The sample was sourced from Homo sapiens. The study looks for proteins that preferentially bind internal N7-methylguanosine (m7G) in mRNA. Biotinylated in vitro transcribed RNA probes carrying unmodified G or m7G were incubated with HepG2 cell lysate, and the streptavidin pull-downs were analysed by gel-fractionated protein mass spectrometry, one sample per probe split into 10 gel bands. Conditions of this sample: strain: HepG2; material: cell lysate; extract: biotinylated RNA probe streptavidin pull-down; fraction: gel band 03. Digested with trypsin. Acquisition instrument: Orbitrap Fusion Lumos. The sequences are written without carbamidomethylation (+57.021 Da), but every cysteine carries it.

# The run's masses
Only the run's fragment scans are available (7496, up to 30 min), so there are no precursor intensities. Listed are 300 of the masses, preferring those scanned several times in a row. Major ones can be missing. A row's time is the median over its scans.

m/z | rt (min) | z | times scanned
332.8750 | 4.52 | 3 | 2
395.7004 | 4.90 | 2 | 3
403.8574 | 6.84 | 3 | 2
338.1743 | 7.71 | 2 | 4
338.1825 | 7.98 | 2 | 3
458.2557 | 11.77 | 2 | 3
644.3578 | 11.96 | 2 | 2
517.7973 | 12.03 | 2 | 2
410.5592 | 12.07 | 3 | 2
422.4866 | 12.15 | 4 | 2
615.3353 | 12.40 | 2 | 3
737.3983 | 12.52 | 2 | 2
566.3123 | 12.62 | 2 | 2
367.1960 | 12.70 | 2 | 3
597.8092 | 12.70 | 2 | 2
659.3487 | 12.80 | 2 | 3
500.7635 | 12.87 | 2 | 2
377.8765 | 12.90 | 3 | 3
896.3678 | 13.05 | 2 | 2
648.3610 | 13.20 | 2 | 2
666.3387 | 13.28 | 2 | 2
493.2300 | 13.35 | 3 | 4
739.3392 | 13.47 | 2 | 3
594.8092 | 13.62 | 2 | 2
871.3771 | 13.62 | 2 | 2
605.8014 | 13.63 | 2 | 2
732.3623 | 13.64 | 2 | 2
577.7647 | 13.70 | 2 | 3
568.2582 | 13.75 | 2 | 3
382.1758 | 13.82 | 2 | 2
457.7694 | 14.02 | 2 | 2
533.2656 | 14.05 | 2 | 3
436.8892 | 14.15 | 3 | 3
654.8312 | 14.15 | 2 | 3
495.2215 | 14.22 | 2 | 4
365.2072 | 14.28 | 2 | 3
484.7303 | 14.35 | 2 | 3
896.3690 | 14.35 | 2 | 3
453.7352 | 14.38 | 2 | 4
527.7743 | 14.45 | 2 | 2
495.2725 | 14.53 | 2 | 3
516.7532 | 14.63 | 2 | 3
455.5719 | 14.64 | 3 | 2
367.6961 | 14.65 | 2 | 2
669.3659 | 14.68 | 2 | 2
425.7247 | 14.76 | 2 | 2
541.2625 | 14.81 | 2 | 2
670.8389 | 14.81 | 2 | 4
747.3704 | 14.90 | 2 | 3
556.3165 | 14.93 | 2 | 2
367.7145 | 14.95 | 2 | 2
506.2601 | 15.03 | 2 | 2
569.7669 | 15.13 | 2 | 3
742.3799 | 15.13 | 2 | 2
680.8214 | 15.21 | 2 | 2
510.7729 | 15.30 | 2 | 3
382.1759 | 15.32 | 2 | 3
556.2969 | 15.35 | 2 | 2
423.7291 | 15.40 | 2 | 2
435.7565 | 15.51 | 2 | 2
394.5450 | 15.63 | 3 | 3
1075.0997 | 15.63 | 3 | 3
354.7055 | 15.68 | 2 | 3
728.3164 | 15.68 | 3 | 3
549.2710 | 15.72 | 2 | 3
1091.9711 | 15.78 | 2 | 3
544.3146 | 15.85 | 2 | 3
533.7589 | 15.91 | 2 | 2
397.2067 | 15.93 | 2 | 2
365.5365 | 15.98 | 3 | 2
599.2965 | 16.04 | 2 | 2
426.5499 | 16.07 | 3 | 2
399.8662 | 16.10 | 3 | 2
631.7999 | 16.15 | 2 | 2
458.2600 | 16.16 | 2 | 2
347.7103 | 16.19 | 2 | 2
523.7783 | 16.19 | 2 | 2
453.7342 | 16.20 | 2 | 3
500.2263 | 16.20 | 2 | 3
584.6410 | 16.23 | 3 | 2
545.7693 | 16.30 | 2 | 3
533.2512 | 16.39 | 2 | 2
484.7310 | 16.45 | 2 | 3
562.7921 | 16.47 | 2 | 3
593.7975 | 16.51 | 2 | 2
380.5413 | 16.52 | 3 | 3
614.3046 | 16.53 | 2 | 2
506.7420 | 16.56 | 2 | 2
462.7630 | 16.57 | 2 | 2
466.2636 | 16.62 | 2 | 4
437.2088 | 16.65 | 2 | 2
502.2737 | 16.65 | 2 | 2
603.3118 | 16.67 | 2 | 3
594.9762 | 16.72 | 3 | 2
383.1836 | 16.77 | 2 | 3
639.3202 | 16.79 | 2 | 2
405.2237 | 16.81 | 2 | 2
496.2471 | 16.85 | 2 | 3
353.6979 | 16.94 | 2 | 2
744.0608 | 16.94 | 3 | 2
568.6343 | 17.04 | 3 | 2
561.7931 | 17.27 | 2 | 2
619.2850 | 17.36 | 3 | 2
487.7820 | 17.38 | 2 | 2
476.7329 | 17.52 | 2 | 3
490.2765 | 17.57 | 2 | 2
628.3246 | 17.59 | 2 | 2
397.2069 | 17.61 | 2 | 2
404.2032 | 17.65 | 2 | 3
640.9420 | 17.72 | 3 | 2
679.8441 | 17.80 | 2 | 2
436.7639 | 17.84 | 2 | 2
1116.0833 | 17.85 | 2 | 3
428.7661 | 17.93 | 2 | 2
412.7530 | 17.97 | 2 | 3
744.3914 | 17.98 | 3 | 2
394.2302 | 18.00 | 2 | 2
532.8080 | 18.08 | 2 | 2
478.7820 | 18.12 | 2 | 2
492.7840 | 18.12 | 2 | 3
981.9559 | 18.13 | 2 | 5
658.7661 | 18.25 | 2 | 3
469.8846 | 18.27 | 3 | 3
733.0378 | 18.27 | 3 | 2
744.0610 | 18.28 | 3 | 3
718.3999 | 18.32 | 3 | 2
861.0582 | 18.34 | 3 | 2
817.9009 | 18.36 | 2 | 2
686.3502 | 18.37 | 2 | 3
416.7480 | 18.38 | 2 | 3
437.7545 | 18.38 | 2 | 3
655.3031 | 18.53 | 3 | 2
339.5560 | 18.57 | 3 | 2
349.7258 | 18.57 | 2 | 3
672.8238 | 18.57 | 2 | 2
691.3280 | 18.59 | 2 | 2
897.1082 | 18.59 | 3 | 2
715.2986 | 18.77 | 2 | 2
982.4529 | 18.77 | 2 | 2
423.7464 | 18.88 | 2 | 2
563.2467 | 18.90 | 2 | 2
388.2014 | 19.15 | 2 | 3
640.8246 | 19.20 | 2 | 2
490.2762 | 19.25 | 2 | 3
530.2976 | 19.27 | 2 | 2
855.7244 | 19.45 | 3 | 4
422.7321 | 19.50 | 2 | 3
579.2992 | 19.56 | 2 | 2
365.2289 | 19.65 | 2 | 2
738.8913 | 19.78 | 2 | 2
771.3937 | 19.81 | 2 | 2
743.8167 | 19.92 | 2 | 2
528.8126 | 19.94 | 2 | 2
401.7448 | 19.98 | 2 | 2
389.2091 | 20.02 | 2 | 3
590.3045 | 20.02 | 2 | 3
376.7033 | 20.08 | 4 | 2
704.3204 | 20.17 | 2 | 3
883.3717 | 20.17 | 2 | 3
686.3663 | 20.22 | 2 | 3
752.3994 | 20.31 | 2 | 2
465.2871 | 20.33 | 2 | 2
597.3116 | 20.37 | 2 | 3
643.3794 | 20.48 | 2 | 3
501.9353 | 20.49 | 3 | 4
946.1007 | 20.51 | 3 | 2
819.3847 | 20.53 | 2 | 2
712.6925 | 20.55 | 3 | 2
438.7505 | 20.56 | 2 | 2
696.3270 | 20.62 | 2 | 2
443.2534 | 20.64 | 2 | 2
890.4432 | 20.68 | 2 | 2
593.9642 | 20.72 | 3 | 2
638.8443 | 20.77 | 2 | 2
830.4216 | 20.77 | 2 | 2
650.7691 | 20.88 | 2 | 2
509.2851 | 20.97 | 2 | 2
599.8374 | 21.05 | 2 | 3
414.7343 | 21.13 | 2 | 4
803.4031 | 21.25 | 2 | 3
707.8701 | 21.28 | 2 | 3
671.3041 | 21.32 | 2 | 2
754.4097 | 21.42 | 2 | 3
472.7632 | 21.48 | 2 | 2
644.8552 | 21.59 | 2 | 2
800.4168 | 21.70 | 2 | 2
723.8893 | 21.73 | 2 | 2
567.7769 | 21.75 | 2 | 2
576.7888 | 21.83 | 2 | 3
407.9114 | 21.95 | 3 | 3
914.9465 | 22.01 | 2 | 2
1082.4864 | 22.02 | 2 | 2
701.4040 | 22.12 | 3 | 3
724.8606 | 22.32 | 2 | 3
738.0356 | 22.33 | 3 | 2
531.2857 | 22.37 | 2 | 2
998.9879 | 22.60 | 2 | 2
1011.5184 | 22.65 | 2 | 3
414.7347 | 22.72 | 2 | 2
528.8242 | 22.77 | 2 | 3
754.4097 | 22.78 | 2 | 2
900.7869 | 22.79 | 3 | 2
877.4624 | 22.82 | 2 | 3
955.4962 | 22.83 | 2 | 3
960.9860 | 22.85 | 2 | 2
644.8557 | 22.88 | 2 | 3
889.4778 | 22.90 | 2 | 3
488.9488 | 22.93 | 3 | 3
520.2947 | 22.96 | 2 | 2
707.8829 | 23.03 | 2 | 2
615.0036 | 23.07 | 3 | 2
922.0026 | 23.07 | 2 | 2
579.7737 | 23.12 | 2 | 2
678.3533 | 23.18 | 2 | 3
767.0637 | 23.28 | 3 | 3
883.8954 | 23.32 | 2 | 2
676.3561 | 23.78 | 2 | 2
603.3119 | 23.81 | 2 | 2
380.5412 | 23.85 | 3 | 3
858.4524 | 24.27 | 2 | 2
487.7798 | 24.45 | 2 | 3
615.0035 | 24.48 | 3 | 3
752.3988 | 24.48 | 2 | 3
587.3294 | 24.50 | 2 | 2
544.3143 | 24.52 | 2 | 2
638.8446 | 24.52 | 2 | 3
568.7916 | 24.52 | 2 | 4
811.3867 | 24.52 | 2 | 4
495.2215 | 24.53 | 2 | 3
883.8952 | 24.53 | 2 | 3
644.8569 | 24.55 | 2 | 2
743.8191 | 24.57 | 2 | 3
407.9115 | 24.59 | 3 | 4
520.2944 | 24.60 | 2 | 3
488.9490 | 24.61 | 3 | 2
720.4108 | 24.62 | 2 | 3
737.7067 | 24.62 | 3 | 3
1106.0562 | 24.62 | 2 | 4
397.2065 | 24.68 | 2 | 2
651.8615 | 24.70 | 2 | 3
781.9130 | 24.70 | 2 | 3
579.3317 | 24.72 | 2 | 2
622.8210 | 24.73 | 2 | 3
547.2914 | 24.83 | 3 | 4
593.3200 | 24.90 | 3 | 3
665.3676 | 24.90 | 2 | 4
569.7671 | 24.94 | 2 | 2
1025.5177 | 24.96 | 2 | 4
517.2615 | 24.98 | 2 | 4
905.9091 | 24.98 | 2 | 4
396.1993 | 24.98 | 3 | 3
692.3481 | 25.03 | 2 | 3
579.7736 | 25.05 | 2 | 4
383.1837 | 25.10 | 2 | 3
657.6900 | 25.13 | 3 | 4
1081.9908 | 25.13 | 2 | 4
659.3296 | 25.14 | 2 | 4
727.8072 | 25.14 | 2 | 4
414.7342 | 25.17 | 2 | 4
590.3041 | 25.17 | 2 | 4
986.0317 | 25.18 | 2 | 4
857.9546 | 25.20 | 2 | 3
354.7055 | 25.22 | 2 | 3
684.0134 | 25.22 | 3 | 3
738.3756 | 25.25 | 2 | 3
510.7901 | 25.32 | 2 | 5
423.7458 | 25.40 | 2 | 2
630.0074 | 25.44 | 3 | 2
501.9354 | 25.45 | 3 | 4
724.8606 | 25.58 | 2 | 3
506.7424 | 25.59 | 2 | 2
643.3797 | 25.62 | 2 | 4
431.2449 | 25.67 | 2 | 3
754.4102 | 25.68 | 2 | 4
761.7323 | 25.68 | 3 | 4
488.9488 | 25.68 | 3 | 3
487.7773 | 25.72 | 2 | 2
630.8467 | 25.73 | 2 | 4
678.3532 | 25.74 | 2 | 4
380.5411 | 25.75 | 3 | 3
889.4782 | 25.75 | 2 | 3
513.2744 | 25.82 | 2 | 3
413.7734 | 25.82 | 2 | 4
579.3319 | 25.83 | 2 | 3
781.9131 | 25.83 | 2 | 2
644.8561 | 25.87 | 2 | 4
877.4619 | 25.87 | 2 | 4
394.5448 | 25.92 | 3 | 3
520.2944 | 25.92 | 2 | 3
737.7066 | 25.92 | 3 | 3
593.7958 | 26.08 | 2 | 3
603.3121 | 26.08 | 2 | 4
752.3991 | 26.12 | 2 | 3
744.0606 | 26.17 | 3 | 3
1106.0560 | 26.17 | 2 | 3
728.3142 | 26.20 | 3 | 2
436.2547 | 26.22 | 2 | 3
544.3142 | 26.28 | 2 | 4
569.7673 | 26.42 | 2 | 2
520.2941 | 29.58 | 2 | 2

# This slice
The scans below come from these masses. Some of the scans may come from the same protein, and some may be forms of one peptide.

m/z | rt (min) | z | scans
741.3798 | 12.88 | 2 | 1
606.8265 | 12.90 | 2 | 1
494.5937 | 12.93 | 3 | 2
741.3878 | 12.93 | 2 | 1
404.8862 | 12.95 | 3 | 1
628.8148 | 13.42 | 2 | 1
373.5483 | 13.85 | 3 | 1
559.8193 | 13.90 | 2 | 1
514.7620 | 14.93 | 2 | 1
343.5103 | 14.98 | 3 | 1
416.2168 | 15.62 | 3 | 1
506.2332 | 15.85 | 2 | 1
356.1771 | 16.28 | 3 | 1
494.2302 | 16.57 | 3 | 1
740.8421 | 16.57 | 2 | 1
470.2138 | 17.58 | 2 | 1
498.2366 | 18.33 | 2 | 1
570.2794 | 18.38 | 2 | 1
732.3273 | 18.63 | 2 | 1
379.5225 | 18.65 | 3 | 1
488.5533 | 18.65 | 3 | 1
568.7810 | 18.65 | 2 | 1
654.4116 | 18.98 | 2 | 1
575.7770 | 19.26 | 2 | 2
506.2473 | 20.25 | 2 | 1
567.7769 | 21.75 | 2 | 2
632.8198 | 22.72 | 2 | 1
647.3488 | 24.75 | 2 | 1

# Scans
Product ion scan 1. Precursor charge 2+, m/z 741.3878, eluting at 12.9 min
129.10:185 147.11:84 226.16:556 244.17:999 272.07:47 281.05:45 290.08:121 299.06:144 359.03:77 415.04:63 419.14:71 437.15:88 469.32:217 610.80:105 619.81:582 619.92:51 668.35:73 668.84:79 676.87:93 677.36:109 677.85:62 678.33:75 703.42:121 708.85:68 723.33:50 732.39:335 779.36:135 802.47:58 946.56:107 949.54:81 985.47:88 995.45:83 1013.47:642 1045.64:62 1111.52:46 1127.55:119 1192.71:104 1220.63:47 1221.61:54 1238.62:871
Labelled peaks:
147.11: y1
244.17: y2
469.32: y4
946.56: y8
1045.64: y9
1192.71: y10
676.87: y11++
290.08: b2
437.15: b3
779.36: b6
1013.47: b8
1238.62: b10
619.81: b10++
129.10: y1-H2O
226.16: y2-H2O
668.35: y11-NH3++
272.07: b2-H2O
419.14: b3-H2O
995.45: b8-H2O
610.80: b10-H2O++
985.47: a8
732.39: precursor-H2O++
Proposed sequence: ECFVSRPHPKPK
How sure: 0.99

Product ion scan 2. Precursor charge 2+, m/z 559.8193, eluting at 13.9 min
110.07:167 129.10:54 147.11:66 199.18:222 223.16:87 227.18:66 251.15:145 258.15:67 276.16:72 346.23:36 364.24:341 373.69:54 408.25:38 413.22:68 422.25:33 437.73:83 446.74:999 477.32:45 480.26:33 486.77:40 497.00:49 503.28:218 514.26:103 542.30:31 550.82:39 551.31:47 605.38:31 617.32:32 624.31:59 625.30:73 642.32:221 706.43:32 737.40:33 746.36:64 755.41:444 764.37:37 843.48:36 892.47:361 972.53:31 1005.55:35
Labelled peaks:
147.11: y1
276.16: y2
413.22: y3
514.26: y4
642.32: y5
755.41: y6
892.47: y7
446.74: y7++
1005.55: y8
503.28: y8++
227.18: b2
364.24: b3
477.32: b4
605.38: b5
706.43: b6
843.48: b7
422.25: b7++
972.53: b8
486.77: b8++
129.10: y1-H2O
258.15: y2-H2O
624.31: y5-H2O
625.30: y5-NH3
737.40: y6-H2O
437.73: y7-H2O++
346.23: b3-H2O
199.18: a2
550.82: precursor-H2O++
551.31: precursor-NH3++
223.16: int LH-CO
251.15: int LH
480.26: int HIQT
110.07: H immonium
Proposed sequence: ILHIQTHEK
How sure: 0.99

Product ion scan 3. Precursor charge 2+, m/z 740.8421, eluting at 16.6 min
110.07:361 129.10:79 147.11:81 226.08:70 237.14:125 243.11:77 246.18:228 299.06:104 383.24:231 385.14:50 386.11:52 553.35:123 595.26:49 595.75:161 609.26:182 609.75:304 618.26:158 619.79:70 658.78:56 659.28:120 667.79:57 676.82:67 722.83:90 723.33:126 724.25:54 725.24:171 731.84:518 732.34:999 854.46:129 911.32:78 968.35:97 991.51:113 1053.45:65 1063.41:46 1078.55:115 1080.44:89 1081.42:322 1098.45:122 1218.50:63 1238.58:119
Labelled peaks:
147.11: y1
246.18: y2
383.24: y3
553.35: y5
854.46: y7
991.51: y8
1078.55: y9
1238.58: y10
619.79: y10++
676.82: y11++
243.11: b2
1098.45: b9
618.26: b10++
667.79: b11++
129.10: y1-H2O
226.08: b2-NH3
385.14: b3-H2O
386.11: b3-NH3
724.25: b6-H2O
725.24: b6-NH3
911.32: b7-NH3
968.35: b8-NH3
1080.44: b9-H2O
1081.42: b9-NH3
609.26: b10-H2O++
609.75: b10-NH3++
658.78: b11-H2O++
659.28: b11-NH3++
731.84: precursor-H2O++
732.34: precursor-NH3++
237.14: int HV
110.07: H immonium
Proposed sequence: QNCSHDWGIHVK
How sure: 0.99

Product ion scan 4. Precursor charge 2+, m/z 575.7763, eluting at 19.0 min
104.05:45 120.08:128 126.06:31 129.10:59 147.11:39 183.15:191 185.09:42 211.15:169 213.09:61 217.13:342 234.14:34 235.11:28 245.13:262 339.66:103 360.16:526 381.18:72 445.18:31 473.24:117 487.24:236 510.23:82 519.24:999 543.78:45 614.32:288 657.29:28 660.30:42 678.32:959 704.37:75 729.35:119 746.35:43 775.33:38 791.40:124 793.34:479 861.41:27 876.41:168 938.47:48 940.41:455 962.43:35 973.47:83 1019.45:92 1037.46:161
Labelled peaks:
147.11: y1
234.14: y2
381.18: y3
510.23: y4
678.32: y6
339.66: y6++
793.34: y7
940.41: y8
1037.46: y9
519.24: y9++
211.15: b2
473.24: b4
129.10: y1-H2O
614.32: y6-CH4SO
660.30: y6-H2O
729.35: y7-CH4SO
775.33: y7-H2O
876.41: y8-CH4SO
973.47: y9-CH4SO
1019.45: y9-H2O
487.24: y9-CH4SO++
183.15: a2
543.78: precursor-CH4SO++
185.09: int DP-CO
213.09: int DP
217.13: int PF-CO
245.13: int PF
360.16: int PFD
445.18: int PAEM(ox)
657.29: int PFDPAE
104.05: M immonium
120.08: F immonium
Proposed sequence: IPFDPAEM(ox)SK
How sure: 0.99

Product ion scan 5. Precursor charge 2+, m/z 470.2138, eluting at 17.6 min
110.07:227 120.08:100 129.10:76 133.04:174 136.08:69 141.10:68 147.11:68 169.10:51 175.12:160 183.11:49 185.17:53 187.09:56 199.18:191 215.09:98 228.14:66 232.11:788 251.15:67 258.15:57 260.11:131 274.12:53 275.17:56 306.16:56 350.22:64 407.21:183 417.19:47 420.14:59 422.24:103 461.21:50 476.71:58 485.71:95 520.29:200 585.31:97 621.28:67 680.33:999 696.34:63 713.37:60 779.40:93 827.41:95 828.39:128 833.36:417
Labelled peaks:
175.12: y1
306.16: y2
407.21: y3
520.29: y4
680.33: y5
779.40: y6
260.11: b2
420.14: b3
133.04: a1
232.11: a2
461.21: precursor-H2O++
274.12: int CI
Proposed sequence: CVCITMR
How sure: 0.99
Probable second peptide in the scan: LNQYFQK [z=2] - y1 147.11, b2 228.14, y2 275.17, y3 422.24, y4 585.31, y5 713.37, y6 827.41

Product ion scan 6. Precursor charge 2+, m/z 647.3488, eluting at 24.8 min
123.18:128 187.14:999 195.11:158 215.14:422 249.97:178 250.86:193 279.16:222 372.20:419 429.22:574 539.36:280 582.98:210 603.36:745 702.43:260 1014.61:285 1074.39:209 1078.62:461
Labelled peaks:
603.36: y5
702.43: y6
372.20: b3
429.22: b4
539.36: y5-CH4SO
Proposed sequence: (pyro)-QFLGYVPIM(ox)VK
How sure: 0.90

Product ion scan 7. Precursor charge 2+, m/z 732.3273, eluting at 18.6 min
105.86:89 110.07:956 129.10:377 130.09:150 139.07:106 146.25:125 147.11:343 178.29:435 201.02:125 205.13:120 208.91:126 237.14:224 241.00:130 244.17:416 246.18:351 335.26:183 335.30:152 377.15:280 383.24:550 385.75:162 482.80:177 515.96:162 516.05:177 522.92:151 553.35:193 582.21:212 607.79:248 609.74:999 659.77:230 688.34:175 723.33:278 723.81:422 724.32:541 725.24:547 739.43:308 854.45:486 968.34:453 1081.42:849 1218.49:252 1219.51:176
Against scan 3, this peptide measures about 17.03 Da lighter. The peaks in common include that scan's y1, y2, y3, y5 and y7. Moved by the same mass, divided by the ion's charge: scan 3's b9 to 1081.42, b10++ to 609.74.
Labelled peaks:
147.11: y1
246.18: y2
383.24: y3
553.35: y5
739.43: y6
854.45: y7
725.24: b6
968.34: b8
1081.42: b9
1218.49: b10
609.74: b10++
129.10: y1-H2O
130.09: y1-NH3
237.14: int HV
110.07: H immonium
Proposed sequence: (pyro)-QNCSHDWGIHVK
How sure: 0.99

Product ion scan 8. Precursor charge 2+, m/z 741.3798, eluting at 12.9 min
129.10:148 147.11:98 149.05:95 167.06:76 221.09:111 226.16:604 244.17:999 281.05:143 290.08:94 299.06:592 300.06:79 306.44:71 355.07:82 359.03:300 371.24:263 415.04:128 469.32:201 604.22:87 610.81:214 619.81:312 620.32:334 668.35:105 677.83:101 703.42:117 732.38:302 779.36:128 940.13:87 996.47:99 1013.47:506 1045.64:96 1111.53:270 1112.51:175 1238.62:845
The same precursor as scan 1 and at about the same time. The peaks in common include that scan's b6, b8, b10, b10++, y1, y2, y4 and y9.
Labelled peaks:
147.11: y1
244.17: y2
469.32: y4
703.42: y6
1045.64: y9
290.08: b2
779.36: b6
1013.47: b8
1238.62: b10
619.81: b10++
129.10: y1-H2O
226.16: y2-H2O
668.35: y11-NH3++
610.81: b10-H2O++
732.38: precursor-H2O++
620.32: b10++ isotope
Proposed sequence: ECFVSRPHPKPK
How sure: 0.90

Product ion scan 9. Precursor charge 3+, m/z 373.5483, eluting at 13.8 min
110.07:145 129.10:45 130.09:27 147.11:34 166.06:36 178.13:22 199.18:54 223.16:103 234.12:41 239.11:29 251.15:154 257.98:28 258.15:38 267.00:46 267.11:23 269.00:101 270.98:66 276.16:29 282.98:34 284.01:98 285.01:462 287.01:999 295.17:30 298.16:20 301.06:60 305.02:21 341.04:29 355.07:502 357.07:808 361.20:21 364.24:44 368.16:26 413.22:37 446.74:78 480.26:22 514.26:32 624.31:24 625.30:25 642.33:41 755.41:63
The same neutral mass as scan 2, at another charge and at about the same time. The peaks in common include that scan's b3, y1, y2, y3, y4, y5, y6 and y7++.
Labelled peaks:
147.11: y1
276.16: y2
413.22: y3
514.26: y4
642.33: y5
755.41: y6
446.74: y7++
298.16: y7+++
364.24: b3
129.10: y1-H2O
130.09: y1-NH3
258.15: y2-H2O
624.31: y5-H2O
625.30: y5-NH3
199.18: a2
110.07: H immonium
Proposed sequence: ILHIQTHEK
How sure: 0.90

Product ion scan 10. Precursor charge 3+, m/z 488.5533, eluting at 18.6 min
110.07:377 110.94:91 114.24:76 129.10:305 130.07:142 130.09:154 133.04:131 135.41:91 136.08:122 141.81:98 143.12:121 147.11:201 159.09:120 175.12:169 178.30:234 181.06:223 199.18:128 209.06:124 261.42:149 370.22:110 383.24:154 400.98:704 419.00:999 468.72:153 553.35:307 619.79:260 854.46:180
Same neutral mass as scan 7, in a different charge state and at about the same time. Recurring here: scan 7's y1, y3, y5 and y7.
Labelled peaks:
147.11: y1
383.24: y3
553.35: y5
370.22: y6++
854.46: y7
619.79: y10++
129.10: y1-H2O
130.09: y1-NH3
209.06: b2-NH3
110.07: H immonium
133.04: C(cam) immonium
159.09: W immonium
Proposed sequence: (pyro)-QNCSHDWGIHVK
How sure: 0.99

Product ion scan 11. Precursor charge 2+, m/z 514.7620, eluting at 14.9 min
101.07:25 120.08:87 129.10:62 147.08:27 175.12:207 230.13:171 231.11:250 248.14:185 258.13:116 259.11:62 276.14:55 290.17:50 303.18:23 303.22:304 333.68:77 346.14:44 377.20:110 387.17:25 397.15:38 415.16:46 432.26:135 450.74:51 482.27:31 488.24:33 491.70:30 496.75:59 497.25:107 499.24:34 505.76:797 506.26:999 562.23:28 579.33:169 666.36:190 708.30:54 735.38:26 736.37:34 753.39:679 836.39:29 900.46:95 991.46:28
Labelled peaks:
175.12: y1
303.22: y2
432.26: y3
579.33: y4
290.17: y4++
666.36: y5
333.68: y5++
753.39: y6
377.20: y6++
900.46: y7
450.74: y7++
276.14: b2
735.38: y6-H2O
736.37: y6-NH3
258.13: b2-H2O
259.11: b2-NH3
346.14: b3-NH3
708.30: b6-H2O
836.39: b7-H2O
101.07: a1
248.14: a2
505.76: precursor-H2O++
506.26: precursor-NH3++
120.08: F immonium
Proposed sequence: QFSSFEKR
How sure: 0.99

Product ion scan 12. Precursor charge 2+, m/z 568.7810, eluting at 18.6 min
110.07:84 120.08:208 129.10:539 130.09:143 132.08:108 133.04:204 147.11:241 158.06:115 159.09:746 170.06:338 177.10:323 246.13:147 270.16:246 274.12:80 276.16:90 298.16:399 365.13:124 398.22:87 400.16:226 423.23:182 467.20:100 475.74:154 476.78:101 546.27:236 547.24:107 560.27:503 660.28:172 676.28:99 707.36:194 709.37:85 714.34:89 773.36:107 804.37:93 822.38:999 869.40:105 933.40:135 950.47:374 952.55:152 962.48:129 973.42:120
Labelled peaks:
147.11: y1
276.16: y2
423.23: y3
707.36: y5
822.38: y6
950.47: y7
475.74: y7++
714.34: b5
129.10: y1-H2O
130.09: y1-NH3
804.37: y6-H2O
298.16: b2-NH3
973.42: b7-NH3
400.16: int DFH
547.24: int DFHF
110.07: H immonium
120.08: F immonium
159.09: W immonium
Proposed sequence: WKDFHFEK
How sure: 0.99

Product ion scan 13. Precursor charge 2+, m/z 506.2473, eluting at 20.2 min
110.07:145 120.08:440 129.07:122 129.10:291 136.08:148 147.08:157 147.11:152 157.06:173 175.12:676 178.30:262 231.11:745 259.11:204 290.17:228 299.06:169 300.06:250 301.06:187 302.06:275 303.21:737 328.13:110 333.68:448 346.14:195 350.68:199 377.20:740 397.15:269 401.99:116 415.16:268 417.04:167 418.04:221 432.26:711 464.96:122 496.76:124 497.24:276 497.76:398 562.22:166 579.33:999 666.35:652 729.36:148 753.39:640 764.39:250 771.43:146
Relative to scan 11, this peptide measures about 17.03 Da lighter. Shared peaks include that scan's y2, y3, y4, y4++, y5, y5++, y6 and y6++. Moved by the same mass: scan 11's b2 to 259.11.
Labelled peaks:
175.12: y1
303.21: y2
432.26: y3
579.33: y4
290.17: y4++
666.35: y5
333.68: y5++
753.39: y6
377.20: y6++
259.11: b2
346.14: b3
328.13: b3-H2O
415.16: b4-H2O
231.11: a2
497.24: precursor-H2O++
120.08: F immonium
Proposed sequence: (pyro)-QFSSFEKR
How sure: 0.99

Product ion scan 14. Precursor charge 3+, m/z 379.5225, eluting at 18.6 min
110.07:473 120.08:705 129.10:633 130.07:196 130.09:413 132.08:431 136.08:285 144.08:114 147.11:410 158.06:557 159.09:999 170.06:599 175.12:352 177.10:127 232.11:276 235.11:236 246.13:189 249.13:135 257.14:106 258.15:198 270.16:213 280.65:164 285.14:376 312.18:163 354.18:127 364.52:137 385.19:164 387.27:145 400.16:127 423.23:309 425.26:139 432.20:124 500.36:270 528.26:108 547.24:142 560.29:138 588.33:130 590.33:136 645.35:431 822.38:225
Same neutral mass as scan 12, at another charge and at about the same time. The peaks in common include scan 12's y1, y3 and y6.
Labelled peaks:
147.11: y1
423.23: y3
560.29: y4
280.65: y4++
354.18: y5++
822.38: y6
129.10: y1-H2O
130.09: y1-NH3
258.15: y2-H2O
400.16: int DFH
432.20: int FHF
110.07: H immonium
120.08: F immonium
159.09: W immonium
Proposed sequence: WKDFHFEK
How sure: 0.99

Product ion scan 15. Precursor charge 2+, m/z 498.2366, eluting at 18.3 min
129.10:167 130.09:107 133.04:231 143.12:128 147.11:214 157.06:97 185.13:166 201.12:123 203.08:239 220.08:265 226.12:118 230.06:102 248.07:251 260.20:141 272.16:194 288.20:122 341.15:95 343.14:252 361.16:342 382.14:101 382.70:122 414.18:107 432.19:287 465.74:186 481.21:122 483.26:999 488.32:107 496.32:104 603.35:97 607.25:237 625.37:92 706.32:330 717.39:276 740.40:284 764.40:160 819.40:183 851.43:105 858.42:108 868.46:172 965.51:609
Labelled peaks:
288.20: y2
488.32: y4
603.35: y5
717.39: y6
Proposed sequence: M(ox)MNDSILR
How sure: 0.55
Other candidates: MM(ox)NDSILR (prob. 0.35)
The fragments leave the site open.

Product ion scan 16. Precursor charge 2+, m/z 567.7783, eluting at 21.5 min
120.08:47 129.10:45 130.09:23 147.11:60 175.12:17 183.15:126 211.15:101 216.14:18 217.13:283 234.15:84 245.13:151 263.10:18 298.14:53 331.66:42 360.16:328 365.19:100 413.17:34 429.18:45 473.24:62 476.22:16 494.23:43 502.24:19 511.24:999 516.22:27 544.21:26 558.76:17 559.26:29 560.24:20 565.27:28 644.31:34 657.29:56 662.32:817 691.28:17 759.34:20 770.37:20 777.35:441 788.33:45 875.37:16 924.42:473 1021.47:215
Compared with scan 4, this peptide measures about 16.00 Da lighter. Shared peaks include scan 4's b2, b4, y1 and y2. Shifted by that mass, divided by the ion's charge: that scan's y3 to 365.19, y4 to 494.23, y6 to 662.32, y6++ to 331.66, y7 to 777.35.
Labelled peaks:
147.11: y1
234.15: y2
365.19: y3
494.23: y4
565.27: y5
662.32: y6
331.66: y6++
777.35: y7
924.42: y8
1021.47: y9
511.24: y9++
211.15: b2
473.24: b4
770.37: b7
129.10: y1-H2O
130.09: y1-NH3
216.14: y2-H2O
476.22: y4-H2O
644.31: y6-H2O
759.34: y7-H2O
502.24: y9-H2O++
183.15: a2
217.13: int PF-CO
245.13: int PF
263.10: int FD
298.14: int PAE
360.16: int PFD
413.17: int DPAE
429.18: int PAEM
516.22: int PAEMS
657.29: int PFDPAE
120.08: F immonium
Proposed sequence: IPFDPAEMSK
How sure: 0.99

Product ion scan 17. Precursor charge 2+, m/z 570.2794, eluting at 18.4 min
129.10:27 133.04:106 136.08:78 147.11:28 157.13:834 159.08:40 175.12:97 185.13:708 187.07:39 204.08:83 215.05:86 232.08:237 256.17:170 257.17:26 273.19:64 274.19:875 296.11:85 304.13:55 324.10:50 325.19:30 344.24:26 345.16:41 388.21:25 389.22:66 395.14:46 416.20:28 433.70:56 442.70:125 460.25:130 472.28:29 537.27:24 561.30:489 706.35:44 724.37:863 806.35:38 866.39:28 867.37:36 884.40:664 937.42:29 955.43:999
Labelled peaks:
175.12: y1
274.19: y2
389.22: y3
460.25: y4
561.30: y5
724.37: y6
884.40: y7
442.70: y7++
955.43: y8
185.13: b2
256.17: b3
416.20: b4
706.35: y6-H2O
867.37: y7-NH3
433.70: y7-H2O++
937.42: y8-H2O
157.13: a2
388.21: a4
159.08: int AD-CO
187.07: int AD
204.08: int AC-CO
232.08: int AC
296.11: int CY-CO
324.10: int CY
345.16: int LAC
395.14: int ACY
133.04: C(cam) immonium
136.08: Y immonium
Proposed sequence: ALACYTADVR
How sure: 0.99

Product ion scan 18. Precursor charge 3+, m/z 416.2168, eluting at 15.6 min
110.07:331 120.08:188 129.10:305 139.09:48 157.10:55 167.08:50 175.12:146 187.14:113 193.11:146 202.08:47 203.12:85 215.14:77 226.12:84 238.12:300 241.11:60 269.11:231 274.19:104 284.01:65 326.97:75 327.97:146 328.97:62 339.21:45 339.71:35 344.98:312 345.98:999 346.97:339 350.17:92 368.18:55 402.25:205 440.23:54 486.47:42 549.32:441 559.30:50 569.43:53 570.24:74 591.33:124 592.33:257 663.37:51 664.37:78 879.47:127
Labelled peaks:
175.12: y1
274.19: y2
402.25: y3
549.32: y4
339.21: y5++
879.47: y7
440.23: y7++
269.11: b2
368.18: b3
570.24: b5
350.17: b3-H2O
241.11: a2
110.07: H immonium
120.08: F immonium
Proposed sequence: HMVSDKFQVR
How sure: 0.99

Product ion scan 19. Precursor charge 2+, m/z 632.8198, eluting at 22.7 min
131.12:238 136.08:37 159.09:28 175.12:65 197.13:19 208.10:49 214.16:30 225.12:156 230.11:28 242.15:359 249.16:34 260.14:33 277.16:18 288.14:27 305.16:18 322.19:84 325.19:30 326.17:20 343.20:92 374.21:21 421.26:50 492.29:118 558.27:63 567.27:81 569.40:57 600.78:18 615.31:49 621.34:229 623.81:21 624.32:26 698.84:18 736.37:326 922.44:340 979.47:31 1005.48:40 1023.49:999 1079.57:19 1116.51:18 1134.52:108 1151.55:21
Labelled peaks:
175.12: y1
322.19: y2
421.26: y3
492.29: y4
621.34: y5
736.37: y6
922.44: y7
1023.49: y8
1151.55: y9
242.15: b2
343.20: b3
305.16: y2-NH3
1005.48: y8-H2O
1134.52: y9-NH3
567.27: y9-H2O++
225.12: b2-NH3
325.19: b3-H2O
326.17: b3-NH3
214.16: a2
623.81: precursor-H2O++
230.11: int QT
260.14: int TW-CO
288.14: int TW
159.09: W immonium
624.32: precursor-H2O++ isotope
Proposed sequence: LQTWDEAVFR
How sure: 0.99

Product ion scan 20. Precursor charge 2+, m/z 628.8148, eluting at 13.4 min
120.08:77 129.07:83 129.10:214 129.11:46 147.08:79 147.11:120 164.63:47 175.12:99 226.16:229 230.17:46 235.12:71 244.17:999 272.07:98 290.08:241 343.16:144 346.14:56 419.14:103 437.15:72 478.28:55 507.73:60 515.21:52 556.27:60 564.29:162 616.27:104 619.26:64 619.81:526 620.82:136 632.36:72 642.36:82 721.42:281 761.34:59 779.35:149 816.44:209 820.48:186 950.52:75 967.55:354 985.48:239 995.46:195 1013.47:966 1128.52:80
Relative to scan 8, this peptide measures about 225.13 Da lighter. Shared peaks include that scan's b2, b6, b8, y1 and y2. Moved by the same mass: that scan's y6 to 478.28 (y4 here).
Labelled peaks:
147.11: y1
244.17: y2
478.28: y4
721.42: y6
820.48: y7
967.55: y8
564.29: y9++
290.08: b2
437.15: b3
779.35: b6
1013.47: b8
129.10: y1-H2O
226.16: y2-H2O
950.52: y8-NH3
272.07: b2-H2O
419.14: b3-H2O
761.34: b6-H2O
995.46: b8-H2O
985.48: a8
619.81: precursor-H2O++
235.12: int PH
120.08: F immonium
Proposed sequence: ECFVSRPHPK
How sure: 0.99

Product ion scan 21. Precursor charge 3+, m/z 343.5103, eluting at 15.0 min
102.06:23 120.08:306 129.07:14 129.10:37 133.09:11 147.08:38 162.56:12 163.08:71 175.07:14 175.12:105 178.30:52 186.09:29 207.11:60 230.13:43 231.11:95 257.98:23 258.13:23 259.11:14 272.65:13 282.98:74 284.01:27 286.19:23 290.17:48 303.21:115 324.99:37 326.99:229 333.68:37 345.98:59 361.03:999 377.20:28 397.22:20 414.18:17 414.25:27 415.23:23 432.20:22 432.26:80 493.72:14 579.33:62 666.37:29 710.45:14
The same neutral mass as scan 11, at another charge and at about the same time. The peaks in common include that scan's y1, y2, y3, y4, y4++, y5, y5++ and y6++.
Labelled peaks:
175.12: y1
303.21: y2
432.26: y3
579.33: y4
290.17: y4++
666.37: y5
333.68: y5++
377.20: y6++
286.19: y2-NH3
414.25: y3-H2O
415.23: y3-NH3
258.13: b2-H2O
259.11: b2-NH3
432.20: b4-H2O
102.06: E immonium
120.08: F immonium
Proposed sequence: QFSSFEKR
How sure: 0.99

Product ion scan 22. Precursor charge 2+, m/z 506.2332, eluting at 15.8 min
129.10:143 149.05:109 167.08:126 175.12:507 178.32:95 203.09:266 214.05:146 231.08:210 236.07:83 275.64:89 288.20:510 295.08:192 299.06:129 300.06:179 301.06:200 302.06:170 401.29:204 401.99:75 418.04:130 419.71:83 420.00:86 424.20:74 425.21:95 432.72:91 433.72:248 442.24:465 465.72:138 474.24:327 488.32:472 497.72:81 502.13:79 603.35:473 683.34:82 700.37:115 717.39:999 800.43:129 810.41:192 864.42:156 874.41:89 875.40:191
Labelled peaks:
175.12: y1
288.20: y2
401.29: y3
488.32: y4
603.35: y5
717.39: y6
864.42: y7
432.72: y7++
295.08: b2
700.37: y6-NH3
800.43: y7-CH4SO
424.20: y7-NH3++
231.08: b2-CH4SO
474.24: precursor-CH4SO++
497.72: precursor-NH3++
Proposed sequence: M(ox)M(ox)NDSILR
How sure: 0.99

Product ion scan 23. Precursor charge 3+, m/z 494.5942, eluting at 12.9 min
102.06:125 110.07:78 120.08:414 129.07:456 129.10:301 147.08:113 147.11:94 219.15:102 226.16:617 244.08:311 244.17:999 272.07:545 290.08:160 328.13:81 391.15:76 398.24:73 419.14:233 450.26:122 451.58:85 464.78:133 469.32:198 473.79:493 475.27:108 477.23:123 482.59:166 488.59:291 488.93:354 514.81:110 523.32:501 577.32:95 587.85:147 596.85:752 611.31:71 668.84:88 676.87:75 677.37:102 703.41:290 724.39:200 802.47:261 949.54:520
The same neutral mass as scan 1, at another charge and at about the same time. Shared peaks include scan 1's b2, y1, y2, y4 and y11++.
Labelled peaks:
147.11: y1
244.17: y2
469.32: y4
473.79: y8++
523.32: y9++
596.85: y10++
398.24: y10+++
676.87: y11++
451.58: y11+++
290.08: b2
129.10: y1-H2O
226.16: y2-H2O
464.78: y8-H2O++
514.81: y9-NH3++
587.85: y10-H2O++
272.07: b2-H2O
419.14: b3-H2O
102.06: a1
488.59: precursor-H2O+++
110.07: H immonium
120.08: F immonium
488.93: precursor-H2O+++ isotope
677.37: y11++ isotope
Proposed sequence: ECFVSRPHPKPK
How sure: 0.99

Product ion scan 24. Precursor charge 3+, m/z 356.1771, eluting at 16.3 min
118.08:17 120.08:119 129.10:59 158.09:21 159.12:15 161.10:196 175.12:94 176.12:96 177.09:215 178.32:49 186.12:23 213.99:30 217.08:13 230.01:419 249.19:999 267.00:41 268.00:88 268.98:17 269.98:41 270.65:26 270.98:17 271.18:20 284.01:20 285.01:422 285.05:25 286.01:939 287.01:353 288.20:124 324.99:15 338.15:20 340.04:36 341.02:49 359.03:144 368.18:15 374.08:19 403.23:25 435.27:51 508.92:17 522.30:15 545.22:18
Labelled peaks:
175.12: y1
288.20: y2
435.27: y3
522.30: y4
186.12: b2
545.22: b5
158.09: y1-NH3
271.18: y2-NH3
120.08: F immonium
Proposed sequence: GKEDDSFLR
How sure: 0.90

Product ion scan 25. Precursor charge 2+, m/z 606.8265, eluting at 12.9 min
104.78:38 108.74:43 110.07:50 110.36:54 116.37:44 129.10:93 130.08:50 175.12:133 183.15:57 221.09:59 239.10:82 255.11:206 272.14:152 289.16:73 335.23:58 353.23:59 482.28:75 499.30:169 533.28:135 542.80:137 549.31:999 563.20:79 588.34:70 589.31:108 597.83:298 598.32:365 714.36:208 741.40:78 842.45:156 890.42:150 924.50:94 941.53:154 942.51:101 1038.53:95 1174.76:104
Labelled peaks:
175.12: y1
289.16: y3
499.30: y5
741.40: y7
842.45: y8
941.53: y9
549.31: y10++
272.14: b2
714.36: b6
924.50: b8
1038.53: b10
482.28: y5-NH3
255.11: b2-NH3
597.83: precursor-H2O++
598.32: precursor-NH3++
Proposed sequence: DRVTNQPIGGR
How sure: 0.99

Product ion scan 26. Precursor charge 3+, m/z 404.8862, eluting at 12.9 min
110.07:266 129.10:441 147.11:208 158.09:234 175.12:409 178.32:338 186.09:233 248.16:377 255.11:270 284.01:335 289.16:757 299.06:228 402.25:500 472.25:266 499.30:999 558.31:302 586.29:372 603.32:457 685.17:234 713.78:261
The same neutral mass as scan 25, in a different charge state and at about the same time. Shared peaks include that scan's y1, y3 and y5.
Labelled peaks:
175.12: y1
289.16: y3
402.25: y4
499.30: y5
472.25: b4
586.29: b5
158.09: y1-NH3
255.11: b2-NH3
Proposed sequence: DRVTNQPIGGR
How sure: 0.99

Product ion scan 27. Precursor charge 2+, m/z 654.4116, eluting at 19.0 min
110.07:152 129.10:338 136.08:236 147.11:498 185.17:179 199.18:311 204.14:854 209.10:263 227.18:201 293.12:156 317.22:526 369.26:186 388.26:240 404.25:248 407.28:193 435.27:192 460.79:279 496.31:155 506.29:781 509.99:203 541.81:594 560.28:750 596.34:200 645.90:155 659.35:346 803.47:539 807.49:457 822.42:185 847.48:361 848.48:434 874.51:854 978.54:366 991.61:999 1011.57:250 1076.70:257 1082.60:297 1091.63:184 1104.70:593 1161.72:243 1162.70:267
Labelled peaks:
147.11: y1
204.14: y2
317.22: y3
388.26: y4
369.26: b3
807.49: b7
404.25: b7++
460.79: b8++
991.61: b9
496.31: b9++
1104.70: b10
1161.72: b11
129.10: y1-H2O
185.17: a2
1076.70: a10
645.90: precursor-NH3++
Proposed sequence: LVRPVQNLALGK
How sure: 0.99
Probable second peptide in the scan: LIAHAGSLTNLAK [z=2] - b2 227.18, b4 435.27, y8 803.47, y9 874.51, b10 978.54, y10 1011.57, y11 1082.60, b11 1091.63

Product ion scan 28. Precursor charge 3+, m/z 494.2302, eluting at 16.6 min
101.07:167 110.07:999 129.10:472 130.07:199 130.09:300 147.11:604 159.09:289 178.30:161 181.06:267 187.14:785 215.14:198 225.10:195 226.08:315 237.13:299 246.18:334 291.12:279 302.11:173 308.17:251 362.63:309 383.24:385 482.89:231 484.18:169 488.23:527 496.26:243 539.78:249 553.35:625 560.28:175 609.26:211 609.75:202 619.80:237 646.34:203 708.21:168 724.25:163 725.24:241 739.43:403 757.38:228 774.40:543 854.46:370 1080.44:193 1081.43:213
The same neutral mass as scan 3, in a different charge state and at about the same time. The peaks in common include that scan's y1, y2, y3, y5, y7 and y10++.
Labelled peaks:
147.11: y1
246.18: y2
383.24: y3
553.35: y5
739.43: y6
854.46: y7
496.26: y8++
539.78: y9++
619.80: y10++
129.10: y1-H2O
130.09: y1-NH3
225.10: b2-H2O
226.08: b2-NH3
724.25: b6-H2O
725.24: b6-NH3
362.63: b6-H2O++
484.18: b8-H2O++
1080.44: b9-H2O
1081.43: b9-NH3
609.26: b10-H2O++
609.75: b10-NH3++
101.07: a1
488.23: precursor-H2O+++
237.13: int HV
302.11: int DW
308.17: int GIH
110.07: H immonium
159.09: W immonium
Proposed sequence: QNCSHDWGIHVK
How sure: 0.99

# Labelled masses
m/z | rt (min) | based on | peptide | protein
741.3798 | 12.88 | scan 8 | ECFVSRPHPKPK | RIGI
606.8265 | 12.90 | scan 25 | DRVTNQPIGGR | POLR1B
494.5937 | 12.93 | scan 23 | ECFVSRPHPKPK | RIGI
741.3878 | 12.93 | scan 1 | ECFVSRPHPKPK | RIGI
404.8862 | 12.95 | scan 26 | DRVTNQPIGGR | POLR1B
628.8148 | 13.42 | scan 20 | ECFVSRPHPK | RIGI
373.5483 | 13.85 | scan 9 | ILHIQTHEK | RIGI
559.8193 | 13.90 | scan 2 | ILHIQTHEK | RIGI
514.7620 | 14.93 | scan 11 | QFSSFEKR | RIGI
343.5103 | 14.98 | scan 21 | QFSSFEKR | RIGI
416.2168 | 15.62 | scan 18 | HMVSDKFQVR | POLR1B
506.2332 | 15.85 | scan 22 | M(ox)M(ox)NDSILR | RIGI
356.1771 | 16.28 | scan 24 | GKEDDSFLR | POLR1B
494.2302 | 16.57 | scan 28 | QNCSHDWGIHVK | RIGI
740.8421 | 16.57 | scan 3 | QNCSHDWGIHVK | RIGI
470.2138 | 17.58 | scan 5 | CVCITMR | POLR1B
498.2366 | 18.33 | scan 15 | M(ox)MNDSILR (site uncertain) | RIGI
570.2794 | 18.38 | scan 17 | ALACYTADVR | RIGI
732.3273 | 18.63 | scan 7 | (pyro)-QNCSHDWGIHVK | RIGI
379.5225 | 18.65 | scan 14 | WKDFHFEK | RIGI
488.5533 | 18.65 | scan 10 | (pyro)-QNCSHDWGIHVK | RIGI
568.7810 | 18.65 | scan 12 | WKDFHFEK | RIGI
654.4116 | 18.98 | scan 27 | LVRPVQNLALGK | POLR1B
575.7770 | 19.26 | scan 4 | IPFDPAEM(ox)SK | RIGI
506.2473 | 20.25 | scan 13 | (pyro)-QFSSFEKR | RIGI
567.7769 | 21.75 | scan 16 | IPFDPAEMSK | RIGI
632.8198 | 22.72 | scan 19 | LQTWDEAVFR | RIGI
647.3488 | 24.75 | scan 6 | (pyro)-QFLGYVPIM(ox)VK | POLR1B

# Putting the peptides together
- Scans 1, 2, 3, 4, 7, 8, 9, 10, 11, 12, 13, 14, 15, 16, 17, 19, 20, 21, 22, 23 and 28: 10 peptides of Antiviral innate immune response receptor RIG-I (RIGI, O95786). These scans cover residues 760-777, 780-788, 815-824, 840-859, 867-878 and 908-925 of its 925 residues.
- Scans 5, 6, 18, 24, 25, 26 and 27: 6 peptides of DNA-directed RNA polymerase I subunit RPA2 (POLR1B, Q9H9Y6). These scans cover residues 132-142, 271-279, 619-630, 866-872, 1004-1013 and 1019-1029 of its 1135 residues.